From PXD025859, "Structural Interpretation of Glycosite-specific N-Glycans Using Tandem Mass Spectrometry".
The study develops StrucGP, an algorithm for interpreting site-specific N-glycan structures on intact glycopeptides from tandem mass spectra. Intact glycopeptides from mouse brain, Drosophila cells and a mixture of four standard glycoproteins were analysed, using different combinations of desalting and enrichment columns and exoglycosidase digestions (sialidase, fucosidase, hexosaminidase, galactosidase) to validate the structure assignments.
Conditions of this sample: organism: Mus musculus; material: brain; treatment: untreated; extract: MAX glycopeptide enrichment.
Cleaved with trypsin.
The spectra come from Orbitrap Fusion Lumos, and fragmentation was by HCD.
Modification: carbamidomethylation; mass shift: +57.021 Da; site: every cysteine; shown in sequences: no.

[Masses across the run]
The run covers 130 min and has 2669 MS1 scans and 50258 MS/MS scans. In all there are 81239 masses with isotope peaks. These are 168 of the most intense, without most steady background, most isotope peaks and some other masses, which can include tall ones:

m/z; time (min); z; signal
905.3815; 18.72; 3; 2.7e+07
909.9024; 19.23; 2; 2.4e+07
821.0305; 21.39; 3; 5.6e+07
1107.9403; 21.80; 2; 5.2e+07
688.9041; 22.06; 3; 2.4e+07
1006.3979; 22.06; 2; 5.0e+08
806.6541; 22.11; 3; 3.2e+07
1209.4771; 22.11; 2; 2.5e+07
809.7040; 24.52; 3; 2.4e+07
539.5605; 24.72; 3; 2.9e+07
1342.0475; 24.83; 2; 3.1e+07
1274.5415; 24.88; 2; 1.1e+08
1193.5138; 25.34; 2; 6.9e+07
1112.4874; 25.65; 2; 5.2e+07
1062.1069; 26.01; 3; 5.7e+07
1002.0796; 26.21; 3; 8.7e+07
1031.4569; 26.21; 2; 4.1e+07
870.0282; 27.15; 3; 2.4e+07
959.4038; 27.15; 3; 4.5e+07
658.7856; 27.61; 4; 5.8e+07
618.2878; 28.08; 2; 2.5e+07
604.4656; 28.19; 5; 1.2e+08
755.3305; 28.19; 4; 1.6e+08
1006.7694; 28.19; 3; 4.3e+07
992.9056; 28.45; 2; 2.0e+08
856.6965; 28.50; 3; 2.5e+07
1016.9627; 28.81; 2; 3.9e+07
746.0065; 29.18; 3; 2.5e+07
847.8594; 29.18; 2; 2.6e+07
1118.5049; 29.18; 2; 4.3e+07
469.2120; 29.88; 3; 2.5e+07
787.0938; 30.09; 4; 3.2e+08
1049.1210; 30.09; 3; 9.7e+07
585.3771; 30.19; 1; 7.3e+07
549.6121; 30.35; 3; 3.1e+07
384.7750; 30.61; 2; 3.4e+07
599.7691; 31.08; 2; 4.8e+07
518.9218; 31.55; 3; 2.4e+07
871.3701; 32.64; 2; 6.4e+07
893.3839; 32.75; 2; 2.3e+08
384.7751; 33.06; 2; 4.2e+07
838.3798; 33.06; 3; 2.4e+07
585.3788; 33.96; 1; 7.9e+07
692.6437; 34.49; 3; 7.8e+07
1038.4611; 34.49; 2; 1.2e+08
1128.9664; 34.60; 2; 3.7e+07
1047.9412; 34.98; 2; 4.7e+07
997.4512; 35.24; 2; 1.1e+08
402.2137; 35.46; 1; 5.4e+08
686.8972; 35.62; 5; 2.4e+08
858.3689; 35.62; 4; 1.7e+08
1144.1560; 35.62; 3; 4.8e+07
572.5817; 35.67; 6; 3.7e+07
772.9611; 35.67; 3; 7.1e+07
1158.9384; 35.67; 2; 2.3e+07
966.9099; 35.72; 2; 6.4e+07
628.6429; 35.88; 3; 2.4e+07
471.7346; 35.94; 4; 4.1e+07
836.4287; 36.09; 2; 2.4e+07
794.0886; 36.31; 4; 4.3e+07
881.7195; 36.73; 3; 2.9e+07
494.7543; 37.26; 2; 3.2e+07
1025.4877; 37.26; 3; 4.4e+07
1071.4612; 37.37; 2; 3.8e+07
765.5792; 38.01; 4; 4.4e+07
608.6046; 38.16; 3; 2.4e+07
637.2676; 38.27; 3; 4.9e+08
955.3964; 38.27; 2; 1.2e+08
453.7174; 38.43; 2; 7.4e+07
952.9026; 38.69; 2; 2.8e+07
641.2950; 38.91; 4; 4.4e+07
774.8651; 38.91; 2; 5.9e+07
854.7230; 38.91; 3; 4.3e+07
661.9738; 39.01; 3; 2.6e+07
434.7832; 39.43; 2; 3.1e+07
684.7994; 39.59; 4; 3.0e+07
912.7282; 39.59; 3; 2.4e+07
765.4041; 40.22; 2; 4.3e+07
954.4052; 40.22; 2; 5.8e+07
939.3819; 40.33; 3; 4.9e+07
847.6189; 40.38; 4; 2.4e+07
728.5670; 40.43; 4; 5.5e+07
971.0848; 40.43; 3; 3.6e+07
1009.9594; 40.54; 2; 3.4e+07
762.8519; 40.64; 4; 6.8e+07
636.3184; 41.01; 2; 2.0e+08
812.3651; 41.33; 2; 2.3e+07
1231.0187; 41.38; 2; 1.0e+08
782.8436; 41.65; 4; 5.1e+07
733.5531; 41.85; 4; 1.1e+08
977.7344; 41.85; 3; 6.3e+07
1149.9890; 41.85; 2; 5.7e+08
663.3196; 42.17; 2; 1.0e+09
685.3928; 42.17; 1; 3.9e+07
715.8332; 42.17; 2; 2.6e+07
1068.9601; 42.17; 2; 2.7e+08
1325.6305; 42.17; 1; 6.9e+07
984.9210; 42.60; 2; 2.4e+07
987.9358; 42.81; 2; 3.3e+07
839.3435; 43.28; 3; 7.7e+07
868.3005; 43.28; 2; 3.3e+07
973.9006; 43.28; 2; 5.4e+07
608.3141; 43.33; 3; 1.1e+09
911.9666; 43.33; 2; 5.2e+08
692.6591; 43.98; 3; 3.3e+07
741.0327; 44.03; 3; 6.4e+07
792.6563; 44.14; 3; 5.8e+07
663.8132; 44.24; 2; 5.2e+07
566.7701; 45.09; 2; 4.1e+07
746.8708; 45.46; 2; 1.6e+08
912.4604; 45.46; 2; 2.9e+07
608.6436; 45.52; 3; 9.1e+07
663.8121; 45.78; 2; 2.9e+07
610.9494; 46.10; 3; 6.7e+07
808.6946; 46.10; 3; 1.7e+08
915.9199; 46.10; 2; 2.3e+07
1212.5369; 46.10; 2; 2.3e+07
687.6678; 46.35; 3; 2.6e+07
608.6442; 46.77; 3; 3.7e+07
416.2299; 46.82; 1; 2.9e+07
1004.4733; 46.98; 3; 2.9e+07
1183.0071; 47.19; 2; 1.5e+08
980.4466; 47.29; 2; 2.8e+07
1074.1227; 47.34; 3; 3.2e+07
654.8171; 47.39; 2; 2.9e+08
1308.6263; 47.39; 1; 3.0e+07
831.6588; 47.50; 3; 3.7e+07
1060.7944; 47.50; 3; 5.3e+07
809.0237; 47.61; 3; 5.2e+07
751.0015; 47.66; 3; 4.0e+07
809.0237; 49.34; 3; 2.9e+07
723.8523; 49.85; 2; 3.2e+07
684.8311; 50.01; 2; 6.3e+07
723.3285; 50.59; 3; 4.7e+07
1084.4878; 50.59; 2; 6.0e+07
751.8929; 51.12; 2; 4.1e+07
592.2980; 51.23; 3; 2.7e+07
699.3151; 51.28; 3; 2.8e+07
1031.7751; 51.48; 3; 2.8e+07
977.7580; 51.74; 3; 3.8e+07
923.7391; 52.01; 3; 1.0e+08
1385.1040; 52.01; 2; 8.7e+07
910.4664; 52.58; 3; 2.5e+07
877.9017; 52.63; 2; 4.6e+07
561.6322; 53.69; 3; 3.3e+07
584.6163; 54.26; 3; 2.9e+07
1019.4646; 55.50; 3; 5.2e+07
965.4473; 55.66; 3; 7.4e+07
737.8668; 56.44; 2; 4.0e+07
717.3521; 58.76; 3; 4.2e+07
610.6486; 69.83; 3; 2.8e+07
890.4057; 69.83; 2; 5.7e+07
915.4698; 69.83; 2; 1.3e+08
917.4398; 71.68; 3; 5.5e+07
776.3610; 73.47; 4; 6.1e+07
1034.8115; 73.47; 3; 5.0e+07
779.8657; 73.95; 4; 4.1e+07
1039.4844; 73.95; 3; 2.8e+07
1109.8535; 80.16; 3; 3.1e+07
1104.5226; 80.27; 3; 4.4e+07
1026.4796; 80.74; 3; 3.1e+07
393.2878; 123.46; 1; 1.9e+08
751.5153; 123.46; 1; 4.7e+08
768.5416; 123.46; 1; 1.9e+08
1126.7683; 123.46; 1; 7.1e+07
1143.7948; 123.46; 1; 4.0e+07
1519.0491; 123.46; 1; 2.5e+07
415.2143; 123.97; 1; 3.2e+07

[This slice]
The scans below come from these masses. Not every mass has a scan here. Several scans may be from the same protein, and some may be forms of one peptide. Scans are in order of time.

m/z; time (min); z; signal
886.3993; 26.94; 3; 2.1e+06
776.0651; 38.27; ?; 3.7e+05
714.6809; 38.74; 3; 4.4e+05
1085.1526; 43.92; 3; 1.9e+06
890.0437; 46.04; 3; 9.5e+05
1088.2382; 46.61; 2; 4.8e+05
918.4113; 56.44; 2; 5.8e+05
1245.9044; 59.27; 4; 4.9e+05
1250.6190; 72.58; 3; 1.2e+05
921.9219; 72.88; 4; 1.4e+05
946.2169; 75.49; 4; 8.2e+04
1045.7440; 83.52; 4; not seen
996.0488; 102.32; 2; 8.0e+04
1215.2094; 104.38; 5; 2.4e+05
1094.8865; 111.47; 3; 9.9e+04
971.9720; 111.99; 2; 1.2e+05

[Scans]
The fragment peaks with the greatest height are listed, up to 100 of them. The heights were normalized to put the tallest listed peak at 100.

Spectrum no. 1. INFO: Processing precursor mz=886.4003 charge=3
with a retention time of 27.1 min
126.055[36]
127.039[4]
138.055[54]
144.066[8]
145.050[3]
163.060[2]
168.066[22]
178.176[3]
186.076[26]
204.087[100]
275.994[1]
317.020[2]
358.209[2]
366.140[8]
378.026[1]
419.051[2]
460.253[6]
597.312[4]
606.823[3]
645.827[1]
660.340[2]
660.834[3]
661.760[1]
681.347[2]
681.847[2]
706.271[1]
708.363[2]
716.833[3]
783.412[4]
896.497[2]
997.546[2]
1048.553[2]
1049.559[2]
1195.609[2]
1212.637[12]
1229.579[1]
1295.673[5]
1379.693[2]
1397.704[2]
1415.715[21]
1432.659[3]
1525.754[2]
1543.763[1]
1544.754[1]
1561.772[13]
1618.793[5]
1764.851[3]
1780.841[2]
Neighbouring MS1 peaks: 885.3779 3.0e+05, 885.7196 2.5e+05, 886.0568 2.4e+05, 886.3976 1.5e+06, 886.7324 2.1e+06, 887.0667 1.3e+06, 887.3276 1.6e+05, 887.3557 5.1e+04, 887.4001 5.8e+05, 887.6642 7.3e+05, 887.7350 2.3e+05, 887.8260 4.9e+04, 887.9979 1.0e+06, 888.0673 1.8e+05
Assigned peaks:
460.25: y4
597.31: y5
783.41: y7
896.50: y8
997.55: y9
138.06: oxonium HexNAc fragment
144.07: oxonium HexNAc fragment
168.07: oxonium HexNAc-2H2O
186.08: oxonium HexNAc-H2O
204.09: oxonium HexNAc
366.14: oxonium HexHexNAc
606.82: Y0^2
708.36: Y1^2
1212.64: Y0
1415.72: Y1
1561.77: Y1+Fuc
1618.79: Y2
1764.85: Y2+Fuc
1780.84: Y3
Peptide: NTTISVHPSTR carrying about 1445 Da of N-glycan of unsettled composition (highly likely)
Source protein: Vascular cell adhesion protein 1 (Vcam1, P29533)

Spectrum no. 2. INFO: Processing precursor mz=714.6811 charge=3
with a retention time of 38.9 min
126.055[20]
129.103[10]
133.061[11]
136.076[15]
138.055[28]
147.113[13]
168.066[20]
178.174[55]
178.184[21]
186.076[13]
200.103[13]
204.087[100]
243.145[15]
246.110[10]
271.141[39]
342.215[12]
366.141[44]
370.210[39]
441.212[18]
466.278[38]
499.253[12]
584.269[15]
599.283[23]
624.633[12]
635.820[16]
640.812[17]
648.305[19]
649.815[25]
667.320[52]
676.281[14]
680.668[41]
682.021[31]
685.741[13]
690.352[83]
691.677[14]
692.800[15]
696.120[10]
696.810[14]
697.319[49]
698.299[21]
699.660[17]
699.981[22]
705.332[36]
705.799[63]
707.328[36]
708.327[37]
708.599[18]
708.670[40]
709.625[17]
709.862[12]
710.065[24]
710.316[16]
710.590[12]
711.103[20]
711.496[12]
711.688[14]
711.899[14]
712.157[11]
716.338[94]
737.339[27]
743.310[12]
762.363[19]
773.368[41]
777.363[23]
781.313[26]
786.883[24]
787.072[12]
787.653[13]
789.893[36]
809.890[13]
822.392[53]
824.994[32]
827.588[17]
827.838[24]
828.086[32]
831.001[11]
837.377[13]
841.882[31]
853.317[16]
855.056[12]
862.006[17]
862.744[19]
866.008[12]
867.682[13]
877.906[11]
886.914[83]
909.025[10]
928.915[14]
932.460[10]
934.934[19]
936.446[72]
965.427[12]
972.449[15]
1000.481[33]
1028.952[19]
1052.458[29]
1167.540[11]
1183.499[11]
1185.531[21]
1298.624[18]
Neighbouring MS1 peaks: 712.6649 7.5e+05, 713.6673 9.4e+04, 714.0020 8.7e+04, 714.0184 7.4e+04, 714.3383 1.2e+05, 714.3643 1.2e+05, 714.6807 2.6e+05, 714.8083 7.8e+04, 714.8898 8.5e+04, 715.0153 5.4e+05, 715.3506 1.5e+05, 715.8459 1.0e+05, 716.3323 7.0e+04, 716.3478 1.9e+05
Assigned peaks:
466.28: y4
737.34: y13^2
822.39: y15^2
886.91: y16^2
936.45: y17^2
1000.48: y19^2
667.32: y19^3
200.10: b3
271.14: b4
370.21: b5
499.25: b6
877.91: y16-18^2
789.89: b17-98^2
243.15: a4
342.22: a5
682.02: precursor-98^3
708.67: precursor-18^3
Peptide: AAGAVEAVCTGHTGKVS(ph)PPPR (more likely than not)
Source protein: Serine/threonine-protein phosphatase 6 regulatory subunit 2 (Ppp6r2, Q8R3Q2), if the peptide is right

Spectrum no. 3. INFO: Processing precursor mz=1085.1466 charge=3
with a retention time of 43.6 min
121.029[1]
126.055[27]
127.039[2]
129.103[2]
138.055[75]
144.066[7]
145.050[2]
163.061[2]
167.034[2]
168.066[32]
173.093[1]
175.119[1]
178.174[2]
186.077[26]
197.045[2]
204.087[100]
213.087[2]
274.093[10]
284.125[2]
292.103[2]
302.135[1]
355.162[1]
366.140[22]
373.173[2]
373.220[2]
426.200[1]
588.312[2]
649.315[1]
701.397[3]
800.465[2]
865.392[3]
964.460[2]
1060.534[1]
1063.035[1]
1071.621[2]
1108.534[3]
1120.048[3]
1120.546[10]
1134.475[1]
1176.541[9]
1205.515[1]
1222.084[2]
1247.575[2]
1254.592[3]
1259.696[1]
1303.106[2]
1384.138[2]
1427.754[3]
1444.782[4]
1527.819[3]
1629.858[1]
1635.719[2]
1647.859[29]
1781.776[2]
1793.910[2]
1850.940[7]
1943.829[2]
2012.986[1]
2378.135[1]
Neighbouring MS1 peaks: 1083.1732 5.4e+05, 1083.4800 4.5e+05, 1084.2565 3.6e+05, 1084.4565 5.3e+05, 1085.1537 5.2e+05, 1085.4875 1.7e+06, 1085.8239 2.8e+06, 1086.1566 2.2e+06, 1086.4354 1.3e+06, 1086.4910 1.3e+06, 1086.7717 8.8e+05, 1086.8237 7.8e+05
Assigned peaks:
649.32: y6
865.39: y8
964.46: y9
1176.54: y11
173.09: b2
302.14: b3
373.17: b4
1247.58: b13
129.10: y1-18
284.13: b3-18
355.16: b4-18
426.20: b5-18
Peptide: ATEAAPQPHEASGEAEATEQ(deam)APDVSEQADTSK (less likely); or ATEAAPQ(deam)PHEASGEAEATEQAPDVSEQADTSK (less likely); or ATEAAPQPHEASGEAEATEQAPDVSEQADTSK at M+1 (less likely)
Source protein: Cell cycle and apoptosis regulator protein 2 (Ccar2, Q8VDP4), if the peptide is right

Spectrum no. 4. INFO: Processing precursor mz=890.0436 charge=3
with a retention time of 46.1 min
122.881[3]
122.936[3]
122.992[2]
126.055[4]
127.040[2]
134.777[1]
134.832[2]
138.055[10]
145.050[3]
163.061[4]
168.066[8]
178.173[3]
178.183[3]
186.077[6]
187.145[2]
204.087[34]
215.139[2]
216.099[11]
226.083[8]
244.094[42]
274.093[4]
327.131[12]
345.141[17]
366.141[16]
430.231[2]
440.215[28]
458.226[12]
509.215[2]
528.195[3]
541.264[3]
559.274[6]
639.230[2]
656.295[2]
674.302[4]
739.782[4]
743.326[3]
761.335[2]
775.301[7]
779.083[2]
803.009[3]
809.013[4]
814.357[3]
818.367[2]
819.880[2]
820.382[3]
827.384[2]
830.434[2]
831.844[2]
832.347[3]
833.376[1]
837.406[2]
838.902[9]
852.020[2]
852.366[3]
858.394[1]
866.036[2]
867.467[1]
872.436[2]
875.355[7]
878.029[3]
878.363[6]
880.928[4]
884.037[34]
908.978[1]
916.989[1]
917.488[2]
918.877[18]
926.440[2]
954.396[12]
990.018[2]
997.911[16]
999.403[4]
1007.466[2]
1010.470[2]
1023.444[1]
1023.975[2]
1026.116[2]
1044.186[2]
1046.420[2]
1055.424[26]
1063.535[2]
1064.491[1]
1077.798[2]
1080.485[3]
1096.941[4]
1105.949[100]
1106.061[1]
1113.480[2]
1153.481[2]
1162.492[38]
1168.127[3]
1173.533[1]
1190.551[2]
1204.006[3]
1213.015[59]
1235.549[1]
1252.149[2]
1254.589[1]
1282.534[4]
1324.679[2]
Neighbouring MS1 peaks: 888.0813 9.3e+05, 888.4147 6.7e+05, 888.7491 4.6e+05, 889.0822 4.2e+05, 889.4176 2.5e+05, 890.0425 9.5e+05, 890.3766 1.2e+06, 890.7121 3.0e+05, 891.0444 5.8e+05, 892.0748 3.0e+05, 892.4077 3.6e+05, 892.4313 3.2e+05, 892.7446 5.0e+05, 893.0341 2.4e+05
Assigned peaks:
509.22: y4
739.78: y13^2
775.30: y14^2
831.84: y15^2
875.36: y16^2
918.88: y17^2
954.40: y18^2
997.91: y19^2
1055.42: y20^2
1105.95: y21^2
1162.49: y22^2
1213.02: y23^2
809.01: y23^3
244.09: b2
345.14: b3
458.23: b4
559.27: b5
674.30: b6
761.34: b7
1190.55: b12
1046.42: y20-18^2
1096.94: y21-18^2
1153.48: y22-18^2
1204.01: y23-18^2
226.08: b2-18
327.13: b3-18
440.22: b4-18
541.26: b5-18
656.30: b6-18
743.33: b7-18
814.36: b8-18
1173.53: b12-17
878.36: b17-17^2
216.10: a2
430.23: a4
884.04: precursor-18^3
187.15: internal TI-28
215.14: internal TI
832.35: y15^2 M+1
Peptide: NETITDSASSIANSHDENASDSSCR (almost certain)
Source protein: FYVE, RhoGEF and PH domain-containing protein 4 (Fgd4, Q91ZT5)

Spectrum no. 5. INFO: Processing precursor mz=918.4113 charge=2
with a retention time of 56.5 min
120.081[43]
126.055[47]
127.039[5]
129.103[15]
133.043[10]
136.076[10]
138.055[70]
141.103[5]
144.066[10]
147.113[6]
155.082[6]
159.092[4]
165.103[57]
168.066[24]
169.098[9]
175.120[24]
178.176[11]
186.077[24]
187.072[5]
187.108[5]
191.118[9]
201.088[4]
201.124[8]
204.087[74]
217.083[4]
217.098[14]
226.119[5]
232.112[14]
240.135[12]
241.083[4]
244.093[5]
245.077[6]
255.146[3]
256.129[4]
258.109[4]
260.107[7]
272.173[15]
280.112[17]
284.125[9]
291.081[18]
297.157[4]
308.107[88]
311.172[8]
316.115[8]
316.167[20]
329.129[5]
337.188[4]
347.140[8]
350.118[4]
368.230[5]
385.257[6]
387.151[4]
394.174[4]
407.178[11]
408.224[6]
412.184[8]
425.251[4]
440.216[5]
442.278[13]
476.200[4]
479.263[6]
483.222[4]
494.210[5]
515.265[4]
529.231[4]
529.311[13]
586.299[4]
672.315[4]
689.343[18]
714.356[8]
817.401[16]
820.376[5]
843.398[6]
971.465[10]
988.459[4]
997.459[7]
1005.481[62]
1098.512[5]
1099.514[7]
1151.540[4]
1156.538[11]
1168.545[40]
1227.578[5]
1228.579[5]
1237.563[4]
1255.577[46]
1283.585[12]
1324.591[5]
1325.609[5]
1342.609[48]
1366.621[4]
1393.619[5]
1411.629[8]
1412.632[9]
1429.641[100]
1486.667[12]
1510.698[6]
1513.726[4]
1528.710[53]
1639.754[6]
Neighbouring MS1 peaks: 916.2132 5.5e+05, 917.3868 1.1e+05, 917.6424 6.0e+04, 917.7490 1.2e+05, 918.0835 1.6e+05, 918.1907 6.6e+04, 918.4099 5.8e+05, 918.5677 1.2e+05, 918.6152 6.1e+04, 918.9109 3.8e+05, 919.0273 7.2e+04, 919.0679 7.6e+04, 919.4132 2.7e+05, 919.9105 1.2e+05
Assigned peaks:
175.12: y1
385.26: y3
442.28: y4
529.31: y5
689.34: y6
817.40: y7
1005.48: y9
1168.55: y10
1255.58: y11
1342.61: y12
1429.64: y13
1528.71: y14
308.11: b2
407.18: b3
494.21: b4
368.23: y3-17
425.25: y4-17
672.32: y6-17
988.46: y9-17
1237.56: y11-18
1324.59: y12-18
1411.63: y13-18
1510.70: y14-18
476.20: b4-18
280.11: a2
155.08: internal GP
169.10: internal VS-18
187.11: internal VS
232.11: internal CV-28
260.11: internal CV
329.13: internal CVS-18
347.14: internal CVS
120.08: immonium F
133.04: immonium C(cam)
136.08: immonium Y
1412.63: y13-18 M+1
Peptide: FCVSSSYSTQCSGPLR (almost certain)
Source protein: Adhesion G protein-coupled receptor B1 (Adgrb1, Q3UHD1)

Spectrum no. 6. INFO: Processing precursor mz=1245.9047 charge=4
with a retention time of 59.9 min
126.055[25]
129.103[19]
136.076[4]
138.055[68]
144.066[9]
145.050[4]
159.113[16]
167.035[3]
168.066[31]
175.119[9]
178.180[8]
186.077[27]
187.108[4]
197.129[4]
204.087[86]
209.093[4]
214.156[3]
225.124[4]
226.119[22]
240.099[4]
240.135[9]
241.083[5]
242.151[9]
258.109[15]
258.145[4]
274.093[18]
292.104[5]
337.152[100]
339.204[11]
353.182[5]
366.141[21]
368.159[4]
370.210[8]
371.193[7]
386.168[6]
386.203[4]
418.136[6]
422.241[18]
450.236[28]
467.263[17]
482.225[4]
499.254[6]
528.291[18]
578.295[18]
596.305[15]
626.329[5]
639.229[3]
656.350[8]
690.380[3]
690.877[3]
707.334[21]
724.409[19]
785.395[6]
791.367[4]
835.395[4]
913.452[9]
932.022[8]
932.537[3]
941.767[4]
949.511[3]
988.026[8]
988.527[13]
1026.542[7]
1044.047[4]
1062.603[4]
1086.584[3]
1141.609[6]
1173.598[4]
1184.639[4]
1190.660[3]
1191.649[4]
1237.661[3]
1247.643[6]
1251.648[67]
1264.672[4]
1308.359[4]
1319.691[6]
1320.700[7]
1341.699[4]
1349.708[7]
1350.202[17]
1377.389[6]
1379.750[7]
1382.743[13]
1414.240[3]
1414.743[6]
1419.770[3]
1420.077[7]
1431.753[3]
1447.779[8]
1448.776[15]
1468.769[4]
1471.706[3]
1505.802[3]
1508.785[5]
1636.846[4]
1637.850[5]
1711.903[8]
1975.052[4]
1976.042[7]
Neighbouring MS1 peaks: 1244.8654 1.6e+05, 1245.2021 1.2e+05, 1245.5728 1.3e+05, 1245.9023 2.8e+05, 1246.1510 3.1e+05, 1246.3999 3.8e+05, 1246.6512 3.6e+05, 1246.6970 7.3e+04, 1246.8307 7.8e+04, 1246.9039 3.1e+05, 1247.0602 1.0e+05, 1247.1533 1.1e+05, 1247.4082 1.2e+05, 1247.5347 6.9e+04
Assigned peaks: no assignments
Peptide: unidentified

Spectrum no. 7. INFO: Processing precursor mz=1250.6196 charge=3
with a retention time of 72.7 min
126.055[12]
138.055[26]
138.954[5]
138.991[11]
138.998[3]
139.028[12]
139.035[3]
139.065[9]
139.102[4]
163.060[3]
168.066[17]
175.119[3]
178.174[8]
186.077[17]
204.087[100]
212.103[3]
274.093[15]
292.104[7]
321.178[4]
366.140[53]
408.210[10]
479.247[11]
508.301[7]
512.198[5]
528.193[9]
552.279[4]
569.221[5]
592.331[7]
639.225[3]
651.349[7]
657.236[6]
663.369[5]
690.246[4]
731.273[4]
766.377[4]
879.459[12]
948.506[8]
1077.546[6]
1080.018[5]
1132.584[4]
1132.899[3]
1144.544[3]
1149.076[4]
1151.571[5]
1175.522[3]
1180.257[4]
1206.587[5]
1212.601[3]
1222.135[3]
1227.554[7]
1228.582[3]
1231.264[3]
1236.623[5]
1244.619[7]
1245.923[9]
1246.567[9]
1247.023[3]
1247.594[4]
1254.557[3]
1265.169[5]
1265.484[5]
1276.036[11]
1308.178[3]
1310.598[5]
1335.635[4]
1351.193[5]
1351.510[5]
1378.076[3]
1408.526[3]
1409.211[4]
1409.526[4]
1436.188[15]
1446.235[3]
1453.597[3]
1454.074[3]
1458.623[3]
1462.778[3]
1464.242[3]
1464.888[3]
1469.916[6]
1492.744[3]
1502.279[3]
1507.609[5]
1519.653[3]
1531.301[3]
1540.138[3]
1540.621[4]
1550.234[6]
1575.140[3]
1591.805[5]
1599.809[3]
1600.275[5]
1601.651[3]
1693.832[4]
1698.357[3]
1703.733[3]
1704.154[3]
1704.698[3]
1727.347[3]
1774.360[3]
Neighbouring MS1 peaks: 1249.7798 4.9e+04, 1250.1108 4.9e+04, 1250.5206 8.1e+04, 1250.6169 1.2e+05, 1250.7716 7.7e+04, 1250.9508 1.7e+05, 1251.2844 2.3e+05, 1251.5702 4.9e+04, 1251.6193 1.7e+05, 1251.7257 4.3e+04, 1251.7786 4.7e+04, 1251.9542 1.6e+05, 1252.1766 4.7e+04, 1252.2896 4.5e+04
Assigned peaks:
175.12: y1
508.30: y4
1310.60: y11
1080.02: y19^2
1144.54: y20^2
1436.19: y26^2
1492.74: y27^2
1550.23: y28^2
1212.60: y34^3
212.10: b2
552.28: b6
651.35: b7
766.38: b8
879.46: b9
1462.78: b15
1591.81: b16
1335.64: y24-17^2
1244.62: precursor-18^3
Peptide: NPSGPVVDLPSTAQVEPSVTYTSLGQETEEEPHVR (highly likely)
Source protein: Solute carrier family 35 member F1 (Slc35f1, Q8BGK5)

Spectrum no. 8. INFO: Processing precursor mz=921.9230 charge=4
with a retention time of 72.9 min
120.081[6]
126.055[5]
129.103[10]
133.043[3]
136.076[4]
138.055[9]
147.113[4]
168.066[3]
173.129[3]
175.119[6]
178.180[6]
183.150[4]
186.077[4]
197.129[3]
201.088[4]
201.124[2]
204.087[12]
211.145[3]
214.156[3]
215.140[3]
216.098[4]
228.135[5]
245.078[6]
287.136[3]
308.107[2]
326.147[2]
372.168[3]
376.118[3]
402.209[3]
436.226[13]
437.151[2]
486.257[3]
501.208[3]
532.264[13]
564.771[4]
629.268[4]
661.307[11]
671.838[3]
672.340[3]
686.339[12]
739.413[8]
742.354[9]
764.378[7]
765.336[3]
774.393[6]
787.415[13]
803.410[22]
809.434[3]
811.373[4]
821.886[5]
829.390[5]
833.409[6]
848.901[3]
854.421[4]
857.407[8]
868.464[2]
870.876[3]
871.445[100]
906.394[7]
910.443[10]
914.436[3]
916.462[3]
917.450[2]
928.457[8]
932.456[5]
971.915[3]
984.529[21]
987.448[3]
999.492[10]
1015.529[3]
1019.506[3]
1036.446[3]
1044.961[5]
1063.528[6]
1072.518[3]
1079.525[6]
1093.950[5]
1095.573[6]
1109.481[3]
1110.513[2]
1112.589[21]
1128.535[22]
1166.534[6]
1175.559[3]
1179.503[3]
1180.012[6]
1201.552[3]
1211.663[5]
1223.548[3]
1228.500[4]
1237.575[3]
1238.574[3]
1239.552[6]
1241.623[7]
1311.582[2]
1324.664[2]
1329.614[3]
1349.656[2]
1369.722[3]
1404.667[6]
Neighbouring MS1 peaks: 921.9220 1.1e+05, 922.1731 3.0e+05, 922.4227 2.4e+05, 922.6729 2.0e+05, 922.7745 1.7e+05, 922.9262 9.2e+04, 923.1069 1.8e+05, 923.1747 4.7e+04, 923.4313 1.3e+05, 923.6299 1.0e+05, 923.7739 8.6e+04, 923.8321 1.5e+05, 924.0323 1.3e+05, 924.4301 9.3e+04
Assigned peaks:
175.12: y1
532.26: y4
661.31: y5
774.39: y6
871.45: y7
436.23: y7^2
984.53: y8
1112.59: y9
1211.66: y10
1369.72: y12
486.26: b4
686.34: b6
1072.52: b9
1201.55: b10
1329.61: b11
870.88: b14^2
906.39: b15^2
971.92: b16^2
1036.45: b17^2
1093.95: b18^2
854.42: y7-17
821.89: b14-98^2
857.41: b15-98^2
987.45: b17-98^2
1044.96: b18-98^2
1109.48: b19-98^2
1228.50: b21-18^2
173.13: internal TV-28
183.15: internal LP-28
201.09: internal AE
201.12: internal TV
211.15: internal LP
228.14: internal VQ
245.08: internal ED
376.12: internal MED
136.08: immonium Y
Peptide: KLEDAEKEEEQS(ph)MLAMEDEGTVQLPLEGHYR (highly likely)
Source protein: Sodium-driven chloride bicarbonate exchanger (Slc4a10, Q5DTL9)

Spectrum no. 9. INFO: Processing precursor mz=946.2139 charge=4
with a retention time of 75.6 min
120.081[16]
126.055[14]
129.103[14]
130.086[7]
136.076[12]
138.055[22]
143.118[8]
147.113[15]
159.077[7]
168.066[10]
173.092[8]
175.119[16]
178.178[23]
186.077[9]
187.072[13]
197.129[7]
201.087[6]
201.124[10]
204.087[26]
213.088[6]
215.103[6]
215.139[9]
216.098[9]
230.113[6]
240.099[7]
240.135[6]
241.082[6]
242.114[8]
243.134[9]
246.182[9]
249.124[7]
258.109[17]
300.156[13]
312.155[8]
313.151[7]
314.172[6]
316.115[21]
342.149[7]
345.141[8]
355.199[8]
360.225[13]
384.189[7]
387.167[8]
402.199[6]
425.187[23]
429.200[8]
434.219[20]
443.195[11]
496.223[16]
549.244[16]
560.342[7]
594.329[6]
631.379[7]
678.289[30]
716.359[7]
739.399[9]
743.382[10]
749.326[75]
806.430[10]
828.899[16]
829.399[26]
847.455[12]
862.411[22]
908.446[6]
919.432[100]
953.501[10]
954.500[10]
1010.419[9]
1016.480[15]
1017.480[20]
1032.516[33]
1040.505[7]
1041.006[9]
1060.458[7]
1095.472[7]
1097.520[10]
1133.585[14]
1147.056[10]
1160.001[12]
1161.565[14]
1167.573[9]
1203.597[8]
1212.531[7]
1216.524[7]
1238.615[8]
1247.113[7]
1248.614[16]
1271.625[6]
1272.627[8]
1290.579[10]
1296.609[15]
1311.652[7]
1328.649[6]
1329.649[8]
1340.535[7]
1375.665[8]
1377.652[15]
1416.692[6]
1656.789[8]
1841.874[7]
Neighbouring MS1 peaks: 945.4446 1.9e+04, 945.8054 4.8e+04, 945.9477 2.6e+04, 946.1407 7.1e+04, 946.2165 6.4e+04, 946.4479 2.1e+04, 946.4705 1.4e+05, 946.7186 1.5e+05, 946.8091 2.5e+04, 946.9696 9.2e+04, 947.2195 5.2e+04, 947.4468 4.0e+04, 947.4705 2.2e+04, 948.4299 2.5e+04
Assigned peaks:
175.12: y1
434.22: y3
549.24: y4
678.29: y5
749.33: y6
862.41: y7
919.43: y8
1032.52: y9
1161.57: y10
743.38: y20^3
187.07: b2
316.12: b3
429.20: b4
908.45: b8
1167.57: b11
1296.61: b12
1097.52: b22^2
1147.06: b23^2
1203.60: b24^2
1247.11: b25^2
1375.67: b27^2
159.08: a2
240.10: internal AEG-18
258.11: internal AEG
300.16: internal LGE
312.16: internal PDV
314.17: internal IAE
345.14: internal SQE
355.20: internal EKP
Peptide: GEEILTQHSTAEGSGGLGEKPDVLSQELGIAEDQMR (almost certain)
Source protein: Nesprin-1 (Syne1, Q6ZWR6)

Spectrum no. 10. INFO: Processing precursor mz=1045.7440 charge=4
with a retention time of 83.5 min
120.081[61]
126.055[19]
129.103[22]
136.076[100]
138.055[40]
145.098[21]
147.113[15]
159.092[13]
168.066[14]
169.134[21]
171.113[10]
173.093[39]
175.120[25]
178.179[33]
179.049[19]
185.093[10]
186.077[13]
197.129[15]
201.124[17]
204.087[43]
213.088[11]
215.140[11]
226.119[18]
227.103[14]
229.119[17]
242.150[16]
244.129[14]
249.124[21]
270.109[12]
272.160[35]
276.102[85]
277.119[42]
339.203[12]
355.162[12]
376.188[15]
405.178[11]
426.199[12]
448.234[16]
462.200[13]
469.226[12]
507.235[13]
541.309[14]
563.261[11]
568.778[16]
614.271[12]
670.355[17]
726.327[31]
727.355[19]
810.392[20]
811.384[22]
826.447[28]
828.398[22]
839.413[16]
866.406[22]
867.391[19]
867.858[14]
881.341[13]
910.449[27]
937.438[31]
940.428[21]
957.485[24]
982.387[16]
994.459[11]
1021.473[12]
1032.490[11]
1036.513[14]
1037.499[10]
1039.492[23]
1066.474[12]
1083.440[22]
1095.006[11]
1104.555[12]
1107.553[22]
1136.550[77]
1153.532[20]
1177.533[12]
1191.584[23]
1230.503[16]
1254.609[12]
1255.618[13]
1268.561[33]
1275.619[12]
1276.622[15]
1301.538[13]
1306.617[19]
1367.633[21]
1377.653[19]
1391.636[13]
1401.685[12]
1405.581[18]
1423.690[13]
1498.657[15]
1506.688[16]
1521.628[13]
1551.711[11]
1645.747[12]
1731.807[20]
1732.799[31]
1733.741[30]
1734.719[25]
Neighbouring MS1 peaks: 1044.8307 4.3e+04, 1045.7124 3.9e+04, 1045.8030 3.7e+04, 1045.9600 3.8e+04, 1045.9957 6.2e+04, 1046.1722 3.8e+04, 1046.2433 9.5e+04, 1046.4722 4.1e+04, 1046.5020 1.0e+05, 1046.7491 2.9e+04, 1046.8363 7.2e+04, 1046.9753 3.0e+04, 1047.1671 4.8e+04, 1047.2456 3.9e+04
Assigned peaks:
147.11: y1
811.38: y7
940.43: y8
1039.49: y9
1136.55: y10
568.78: y10^2
1506.69: y27^2
614.27: b6
727.36: b7
828.40: b8
1177.53: b22^2
1391.64: b26^2
129.10: y1-18
462.20: y8-17^2
1021.47: y9-18
810.39: b8-18
376.19: internal DIF
120.08: immonium F
136.08: immonium Y
Peptide: SQGHGFITPENGSEDIFVHVSDIEGEYVPVEGDEVTYK (highly likely)
Source protein: Cold shock domain-containing protein C2 (Csdc2, Q91YQ3)

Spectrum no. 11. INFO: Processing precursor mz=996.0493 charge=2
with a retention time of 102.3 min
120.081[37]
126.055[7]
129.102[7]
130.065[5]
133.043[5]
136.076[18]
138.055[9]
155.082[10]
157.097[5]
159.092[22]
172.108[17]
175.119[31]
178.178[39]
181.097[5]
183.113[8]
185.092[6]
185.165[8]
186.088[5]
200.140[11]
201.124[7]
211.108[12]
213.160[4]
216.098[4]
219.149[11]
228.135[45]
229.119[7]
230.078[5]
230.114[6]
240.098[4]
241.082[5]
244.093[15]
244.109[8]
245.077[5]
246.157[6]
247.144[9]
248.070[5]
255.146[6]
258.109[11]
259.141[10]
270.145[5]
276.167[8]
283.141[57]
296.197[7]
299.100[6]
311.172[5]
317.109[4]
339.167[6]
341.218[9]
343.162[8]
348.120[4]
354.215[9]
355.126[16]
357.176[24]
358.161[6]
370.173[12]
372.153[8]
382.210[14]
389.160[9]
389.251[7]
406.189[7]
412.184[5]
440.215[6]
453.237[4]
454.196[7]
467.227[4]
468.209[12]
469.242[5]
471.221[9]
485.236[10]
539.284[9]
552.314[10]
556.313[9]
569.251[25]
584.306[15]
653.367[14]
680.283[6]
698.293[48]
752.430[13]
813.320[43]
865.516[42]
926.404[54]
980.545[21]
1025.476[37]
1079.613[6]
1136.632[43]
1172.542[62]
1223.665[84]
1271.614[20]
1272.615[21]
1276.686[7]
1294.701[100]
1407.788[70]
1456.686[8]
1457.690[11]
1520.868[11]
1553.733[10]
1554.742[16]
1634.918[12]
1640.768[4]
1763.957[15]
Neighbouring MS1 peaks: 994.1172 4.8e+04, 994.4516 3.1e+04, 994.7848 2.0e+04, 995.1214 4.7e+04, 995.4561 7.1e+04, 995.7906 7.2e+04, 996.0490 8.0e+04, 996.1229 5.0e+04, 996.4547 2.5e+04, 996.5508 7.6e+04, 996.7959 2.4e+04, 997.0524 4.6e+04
Assigned peaks:
175.12: y1
276.17: y2
389.25: y3
552.31: y4
653.37: y5
752.43: y6
865.52: y7
980.55: y8
1079.61: y9
1136.63: y10
1223.67: y11
1294.70: y12
1407.79: y13
1520.87: y14
1634.92: y15
1763.96: y16
228.14: b2
357.18: b3
471.22: b4
584.31: b5
259.14: y2-17
1276.69: y12-18
211.11: b2-17
339.17: b3-18
454.20: b4-17
200.14: a2
556.31: a5
129.10: internal GV-28
157.10: internal GV
183.11: internal VT-18
185.17: internal LV-28
201.12: internal VT
213.16: internal LV
216.10: internal ASG
229.12: internal DL
230.11: internal QE-28
240.10: internal QE-18
244.09: internal EN
258.11: internal QE
341.22: internal NLL
372.15: internal QEN
485.24: internal QENL
136.08: immonium Y
Peptide: VQENLLASGVDLVTYITR (almost certain)
Source protein: V-type proton ATPase subunit C 1 (Atp6v1c1, Q9Z1G3)
Probable second peptide in the scan: LNDSYSCLGWFSPGQVFVLDEYCAR/3 at m/z 995.12, with y2 246.16, b3 343.16, y3 406.19, y4 569.25, y5 698.29, y6 813.32, y7 926.40, y8 1025.48, y9 1172.54, y10 1271.61, y12 1456.69, y14 1640.77

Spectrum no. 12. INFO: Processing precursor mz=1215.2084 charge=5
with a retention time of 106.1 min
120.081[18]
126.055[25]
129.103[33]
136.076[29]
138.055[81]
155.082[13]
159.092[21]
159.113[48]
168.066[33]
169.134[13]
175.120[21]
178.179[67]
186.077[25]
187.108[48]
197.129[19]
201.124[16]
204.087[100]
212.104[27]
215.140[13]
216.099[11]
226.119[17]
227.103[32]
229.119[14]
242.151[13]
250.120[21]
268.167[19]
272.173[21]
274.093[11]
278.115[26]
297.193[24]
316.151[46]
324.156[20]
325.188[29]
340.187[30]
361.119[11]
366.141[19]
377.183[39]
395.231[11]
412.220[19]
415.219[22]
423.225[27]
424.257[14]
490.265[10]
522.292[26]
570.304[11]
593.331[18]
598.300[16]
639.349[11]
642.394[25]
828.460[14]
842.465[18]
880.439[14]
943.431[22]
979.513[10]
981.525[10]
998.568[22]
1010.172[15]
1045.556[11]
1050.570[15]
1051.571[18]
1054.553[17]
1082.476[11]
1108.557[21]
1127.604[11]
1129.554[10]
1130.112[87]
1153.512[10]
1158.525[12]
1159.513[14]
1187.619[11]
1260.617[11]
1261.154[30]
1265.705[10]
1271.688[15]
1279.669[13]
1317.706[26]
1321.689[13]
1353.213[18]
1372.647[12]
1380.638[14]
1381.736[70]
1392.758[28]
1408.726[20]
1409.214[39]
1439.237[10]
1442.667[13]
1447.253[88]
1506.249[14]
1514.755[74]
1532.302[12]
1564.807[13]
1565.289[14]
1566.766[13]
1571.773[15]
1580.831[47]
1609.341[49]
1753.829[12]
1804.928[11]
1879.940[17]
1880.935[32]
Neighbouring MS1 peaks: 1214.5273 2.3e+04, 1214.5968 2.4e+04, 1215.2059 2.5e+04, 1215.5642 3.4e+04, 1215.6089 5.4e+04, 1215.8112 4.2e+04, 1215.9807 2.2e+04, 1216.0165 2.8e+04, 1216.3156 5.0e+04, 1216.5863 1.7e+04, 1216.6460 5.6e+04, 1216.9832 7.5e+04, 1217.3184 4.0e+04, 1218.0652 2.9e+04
Assigned peaks: no assignments
Peptide: unassigned

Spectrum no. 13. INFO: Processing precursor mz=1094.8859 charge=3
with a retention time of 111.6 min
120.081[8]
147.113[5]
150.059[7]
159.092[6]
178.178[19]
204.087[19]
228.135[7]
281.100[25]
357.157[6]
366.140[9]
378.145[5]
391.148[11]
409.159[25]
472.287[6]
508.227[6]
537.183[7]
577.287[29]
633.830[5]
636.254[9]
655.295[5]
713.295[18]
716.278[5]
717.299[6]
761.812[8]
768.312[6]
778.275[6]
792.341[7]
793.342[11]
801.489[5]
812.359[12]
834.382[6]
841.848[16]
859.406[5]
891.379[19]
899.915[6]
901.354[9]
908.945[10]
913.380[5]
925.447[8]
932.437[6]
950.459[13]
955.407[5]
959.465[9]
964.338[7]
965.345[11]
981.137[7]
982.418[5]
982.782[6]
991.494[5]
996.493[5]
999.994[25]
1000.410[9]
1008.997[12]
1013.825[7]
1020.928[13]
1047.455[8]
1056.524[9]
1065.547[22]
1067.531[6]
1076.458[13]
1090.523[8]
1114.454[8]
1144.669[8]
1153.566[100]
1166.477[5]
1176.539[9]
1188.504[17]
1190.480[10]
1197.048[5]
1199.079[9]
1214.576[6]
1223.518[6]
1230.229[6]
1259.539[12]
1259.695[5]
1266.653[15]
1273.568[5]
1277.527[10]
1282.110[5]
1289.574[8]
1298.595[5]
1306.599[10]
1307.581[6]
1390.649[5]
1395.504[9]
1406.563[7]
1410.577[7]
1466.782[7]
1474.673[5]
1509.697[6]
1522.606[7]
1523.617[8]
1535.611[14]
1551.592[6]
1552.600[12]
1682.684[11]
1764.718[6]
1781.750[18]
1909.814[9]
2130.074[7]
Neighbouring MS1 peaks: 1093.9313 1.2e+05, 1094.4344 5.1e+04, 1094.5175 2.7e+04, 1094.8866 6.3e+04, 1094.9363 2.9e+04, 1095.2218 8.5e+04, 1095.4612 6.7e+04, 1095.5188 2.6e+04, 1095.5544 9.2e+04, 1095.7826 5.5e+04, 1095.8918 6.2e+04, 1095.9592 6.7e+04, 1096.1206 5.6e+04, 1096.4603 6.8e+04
Assigned peaks:
472.29: y4
959.47: y8
1056.52: y9
1153.57: y10
577.29: y10^2
1266.65: y11
633.83: y11^2
1466.78: y13
1214.58: b11
859.41: b15^2
908.95: b16^2
1009.00: b18^2
2130.07: b19
1065.55: b19^2
228.14: y4-17^2
1067.53: b10-18
950.46: b17-18^2
999.99: b18-18^2
120.08: immonium F
159.09: immonium W
Peptide: DRNDLVSGIDEFLDQVTVLPPGEWDPSIR (highly likely)
Source protein: Sodium-driven chloride bicarbonate exchanger (Slc4a10, Q5DTL9)

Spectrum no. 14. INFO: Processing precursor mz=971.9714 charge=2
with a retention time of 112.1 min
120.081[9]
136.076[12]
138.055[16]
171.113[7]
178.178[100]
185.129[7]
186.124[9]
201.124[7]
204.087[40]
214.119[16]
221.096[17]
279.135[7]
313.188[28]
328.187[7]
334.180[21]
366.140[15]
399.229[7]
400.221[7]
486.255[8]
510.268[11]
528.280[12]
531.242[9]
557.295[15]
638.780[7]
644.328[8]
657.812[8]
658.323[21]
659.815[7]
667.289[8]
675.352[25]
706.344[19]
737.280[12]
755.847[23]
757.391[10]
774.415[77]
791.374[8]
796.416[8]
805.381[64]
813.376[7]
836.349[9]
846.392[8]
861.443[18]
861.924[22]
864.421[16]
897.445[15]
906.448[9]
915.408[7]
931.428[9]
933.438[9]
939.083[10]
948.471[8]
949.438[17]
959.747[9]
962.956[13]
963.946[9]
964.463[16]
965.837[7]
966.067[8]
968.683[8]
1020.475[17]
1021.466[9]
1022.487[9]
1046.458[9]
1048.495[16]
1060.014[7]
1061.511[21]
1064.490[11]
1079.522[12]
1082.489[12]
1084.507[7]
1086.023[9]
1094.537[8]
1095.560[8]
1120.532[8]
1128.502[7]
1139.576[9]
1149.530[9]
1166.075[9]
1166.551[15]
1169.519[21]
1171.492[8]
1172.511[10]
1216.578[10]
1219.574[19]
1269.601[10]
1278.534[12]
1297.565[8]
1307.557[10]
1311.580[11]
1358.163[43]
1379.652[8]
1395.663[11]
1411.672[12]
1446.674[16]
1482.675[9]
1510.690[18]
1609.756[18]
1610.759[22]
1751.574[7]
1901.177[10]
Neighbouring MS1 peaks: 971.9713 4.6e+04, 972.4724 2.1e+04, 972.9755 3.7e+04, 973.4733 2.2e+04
Assigned peaks:
221.10: y2
334.18: y3
706.34: y7
864.42: y9
1082.49: y11
1169.52: y12
214.12: b2
313.19: b3
400.22: b4
528.28: b5
675.35: b6
774.42: b7
861.44: b8
1079.52: b10
1166.55: b11
1395.66: b14
1510.69: b15
1609.76: b16
510.27: b5-18
658.32: b6-17
757.39: b7-17
1061.51: b10-18
1149.53: b11-17
1219.57: b12-18
186.12: a2
962.96: precursor-18^2
328.19: internal DVL
120.08: immonium F
1610.76: b16 M+1
Peptide: NVVSQFVSSMSASADVLAM (almost certain)
Source protein: Cytochrome b-c1 complex subunit Rieske, mitochondrial (Uqcrfs1, Q9CR68)

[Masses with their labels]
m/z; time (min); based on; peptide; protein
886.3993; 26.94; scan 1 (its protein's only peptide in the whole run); NTTISVHPSTR, glycosylated (about 1445 Da of glycan, composition uncertain); Vcam1 (rests on one peptide)
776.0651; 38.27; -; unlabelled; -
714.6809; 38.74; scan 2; AAGAVEAVCTGHTGKVS(ph)PPPR (uncertain); Ppp6r2, if the peptide is right
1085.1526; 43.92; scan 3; ATEAAPQPHEASGEAEATEQ(deam)APDVSEQADTSK (only a guess); Ccar2, if the peptide is right
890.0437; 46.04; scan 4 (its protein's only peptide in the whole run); NETITDSASSIANSHDENASDSSCR; Fgd4 (rests on one peptide)
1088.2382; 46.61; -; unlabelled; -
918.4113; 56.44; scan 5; FCVSSSYSTQCSGPLR; Adgrb1
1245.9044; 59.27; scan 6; unlabelled; -
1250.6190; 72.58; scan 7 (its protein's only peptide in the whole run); NPSGPVVDLPSTAQVEPSVTYTSLGQETEEEPHVR; Slc35f1 (rests on one peptide)
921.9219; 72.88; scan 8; KLEDAEKEEEQS(ph)MLAMEDEGTVQLPLEGHYR; Slc4a10
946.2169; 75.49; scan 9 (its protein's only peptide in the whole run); GEEILTQHSTAEGSGGLGEKPDVLSQELGIAEDQMR; Syne1 (rests on one peptide)
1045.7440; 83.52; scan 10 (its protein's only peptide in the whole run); SQGHGFITPENGSEDIFVHVSDIEGEYVPVEGDEVTYK; Csdc2 (rests on one peptide)
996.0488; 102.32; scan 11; VQENLLASGVDLVTYITR; Atp6v1c1
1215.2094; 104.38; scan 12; unlabelled; -
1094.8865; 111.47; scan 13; DRNDLVSGIDEFLDQVTVLPPGEWDPSIR; Slc4a10
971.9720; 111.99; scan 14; NVVSQFVSSMSASADVLAM; Uqcrfs1

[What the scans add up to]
- Scans 8 and 13: 2 peptides of Sodium-driven chloride bicarbonate exchanger (Slc4a10, Q5DTL9). These scans cover residues 409-437 and 1046-1076 of its 1118 residues.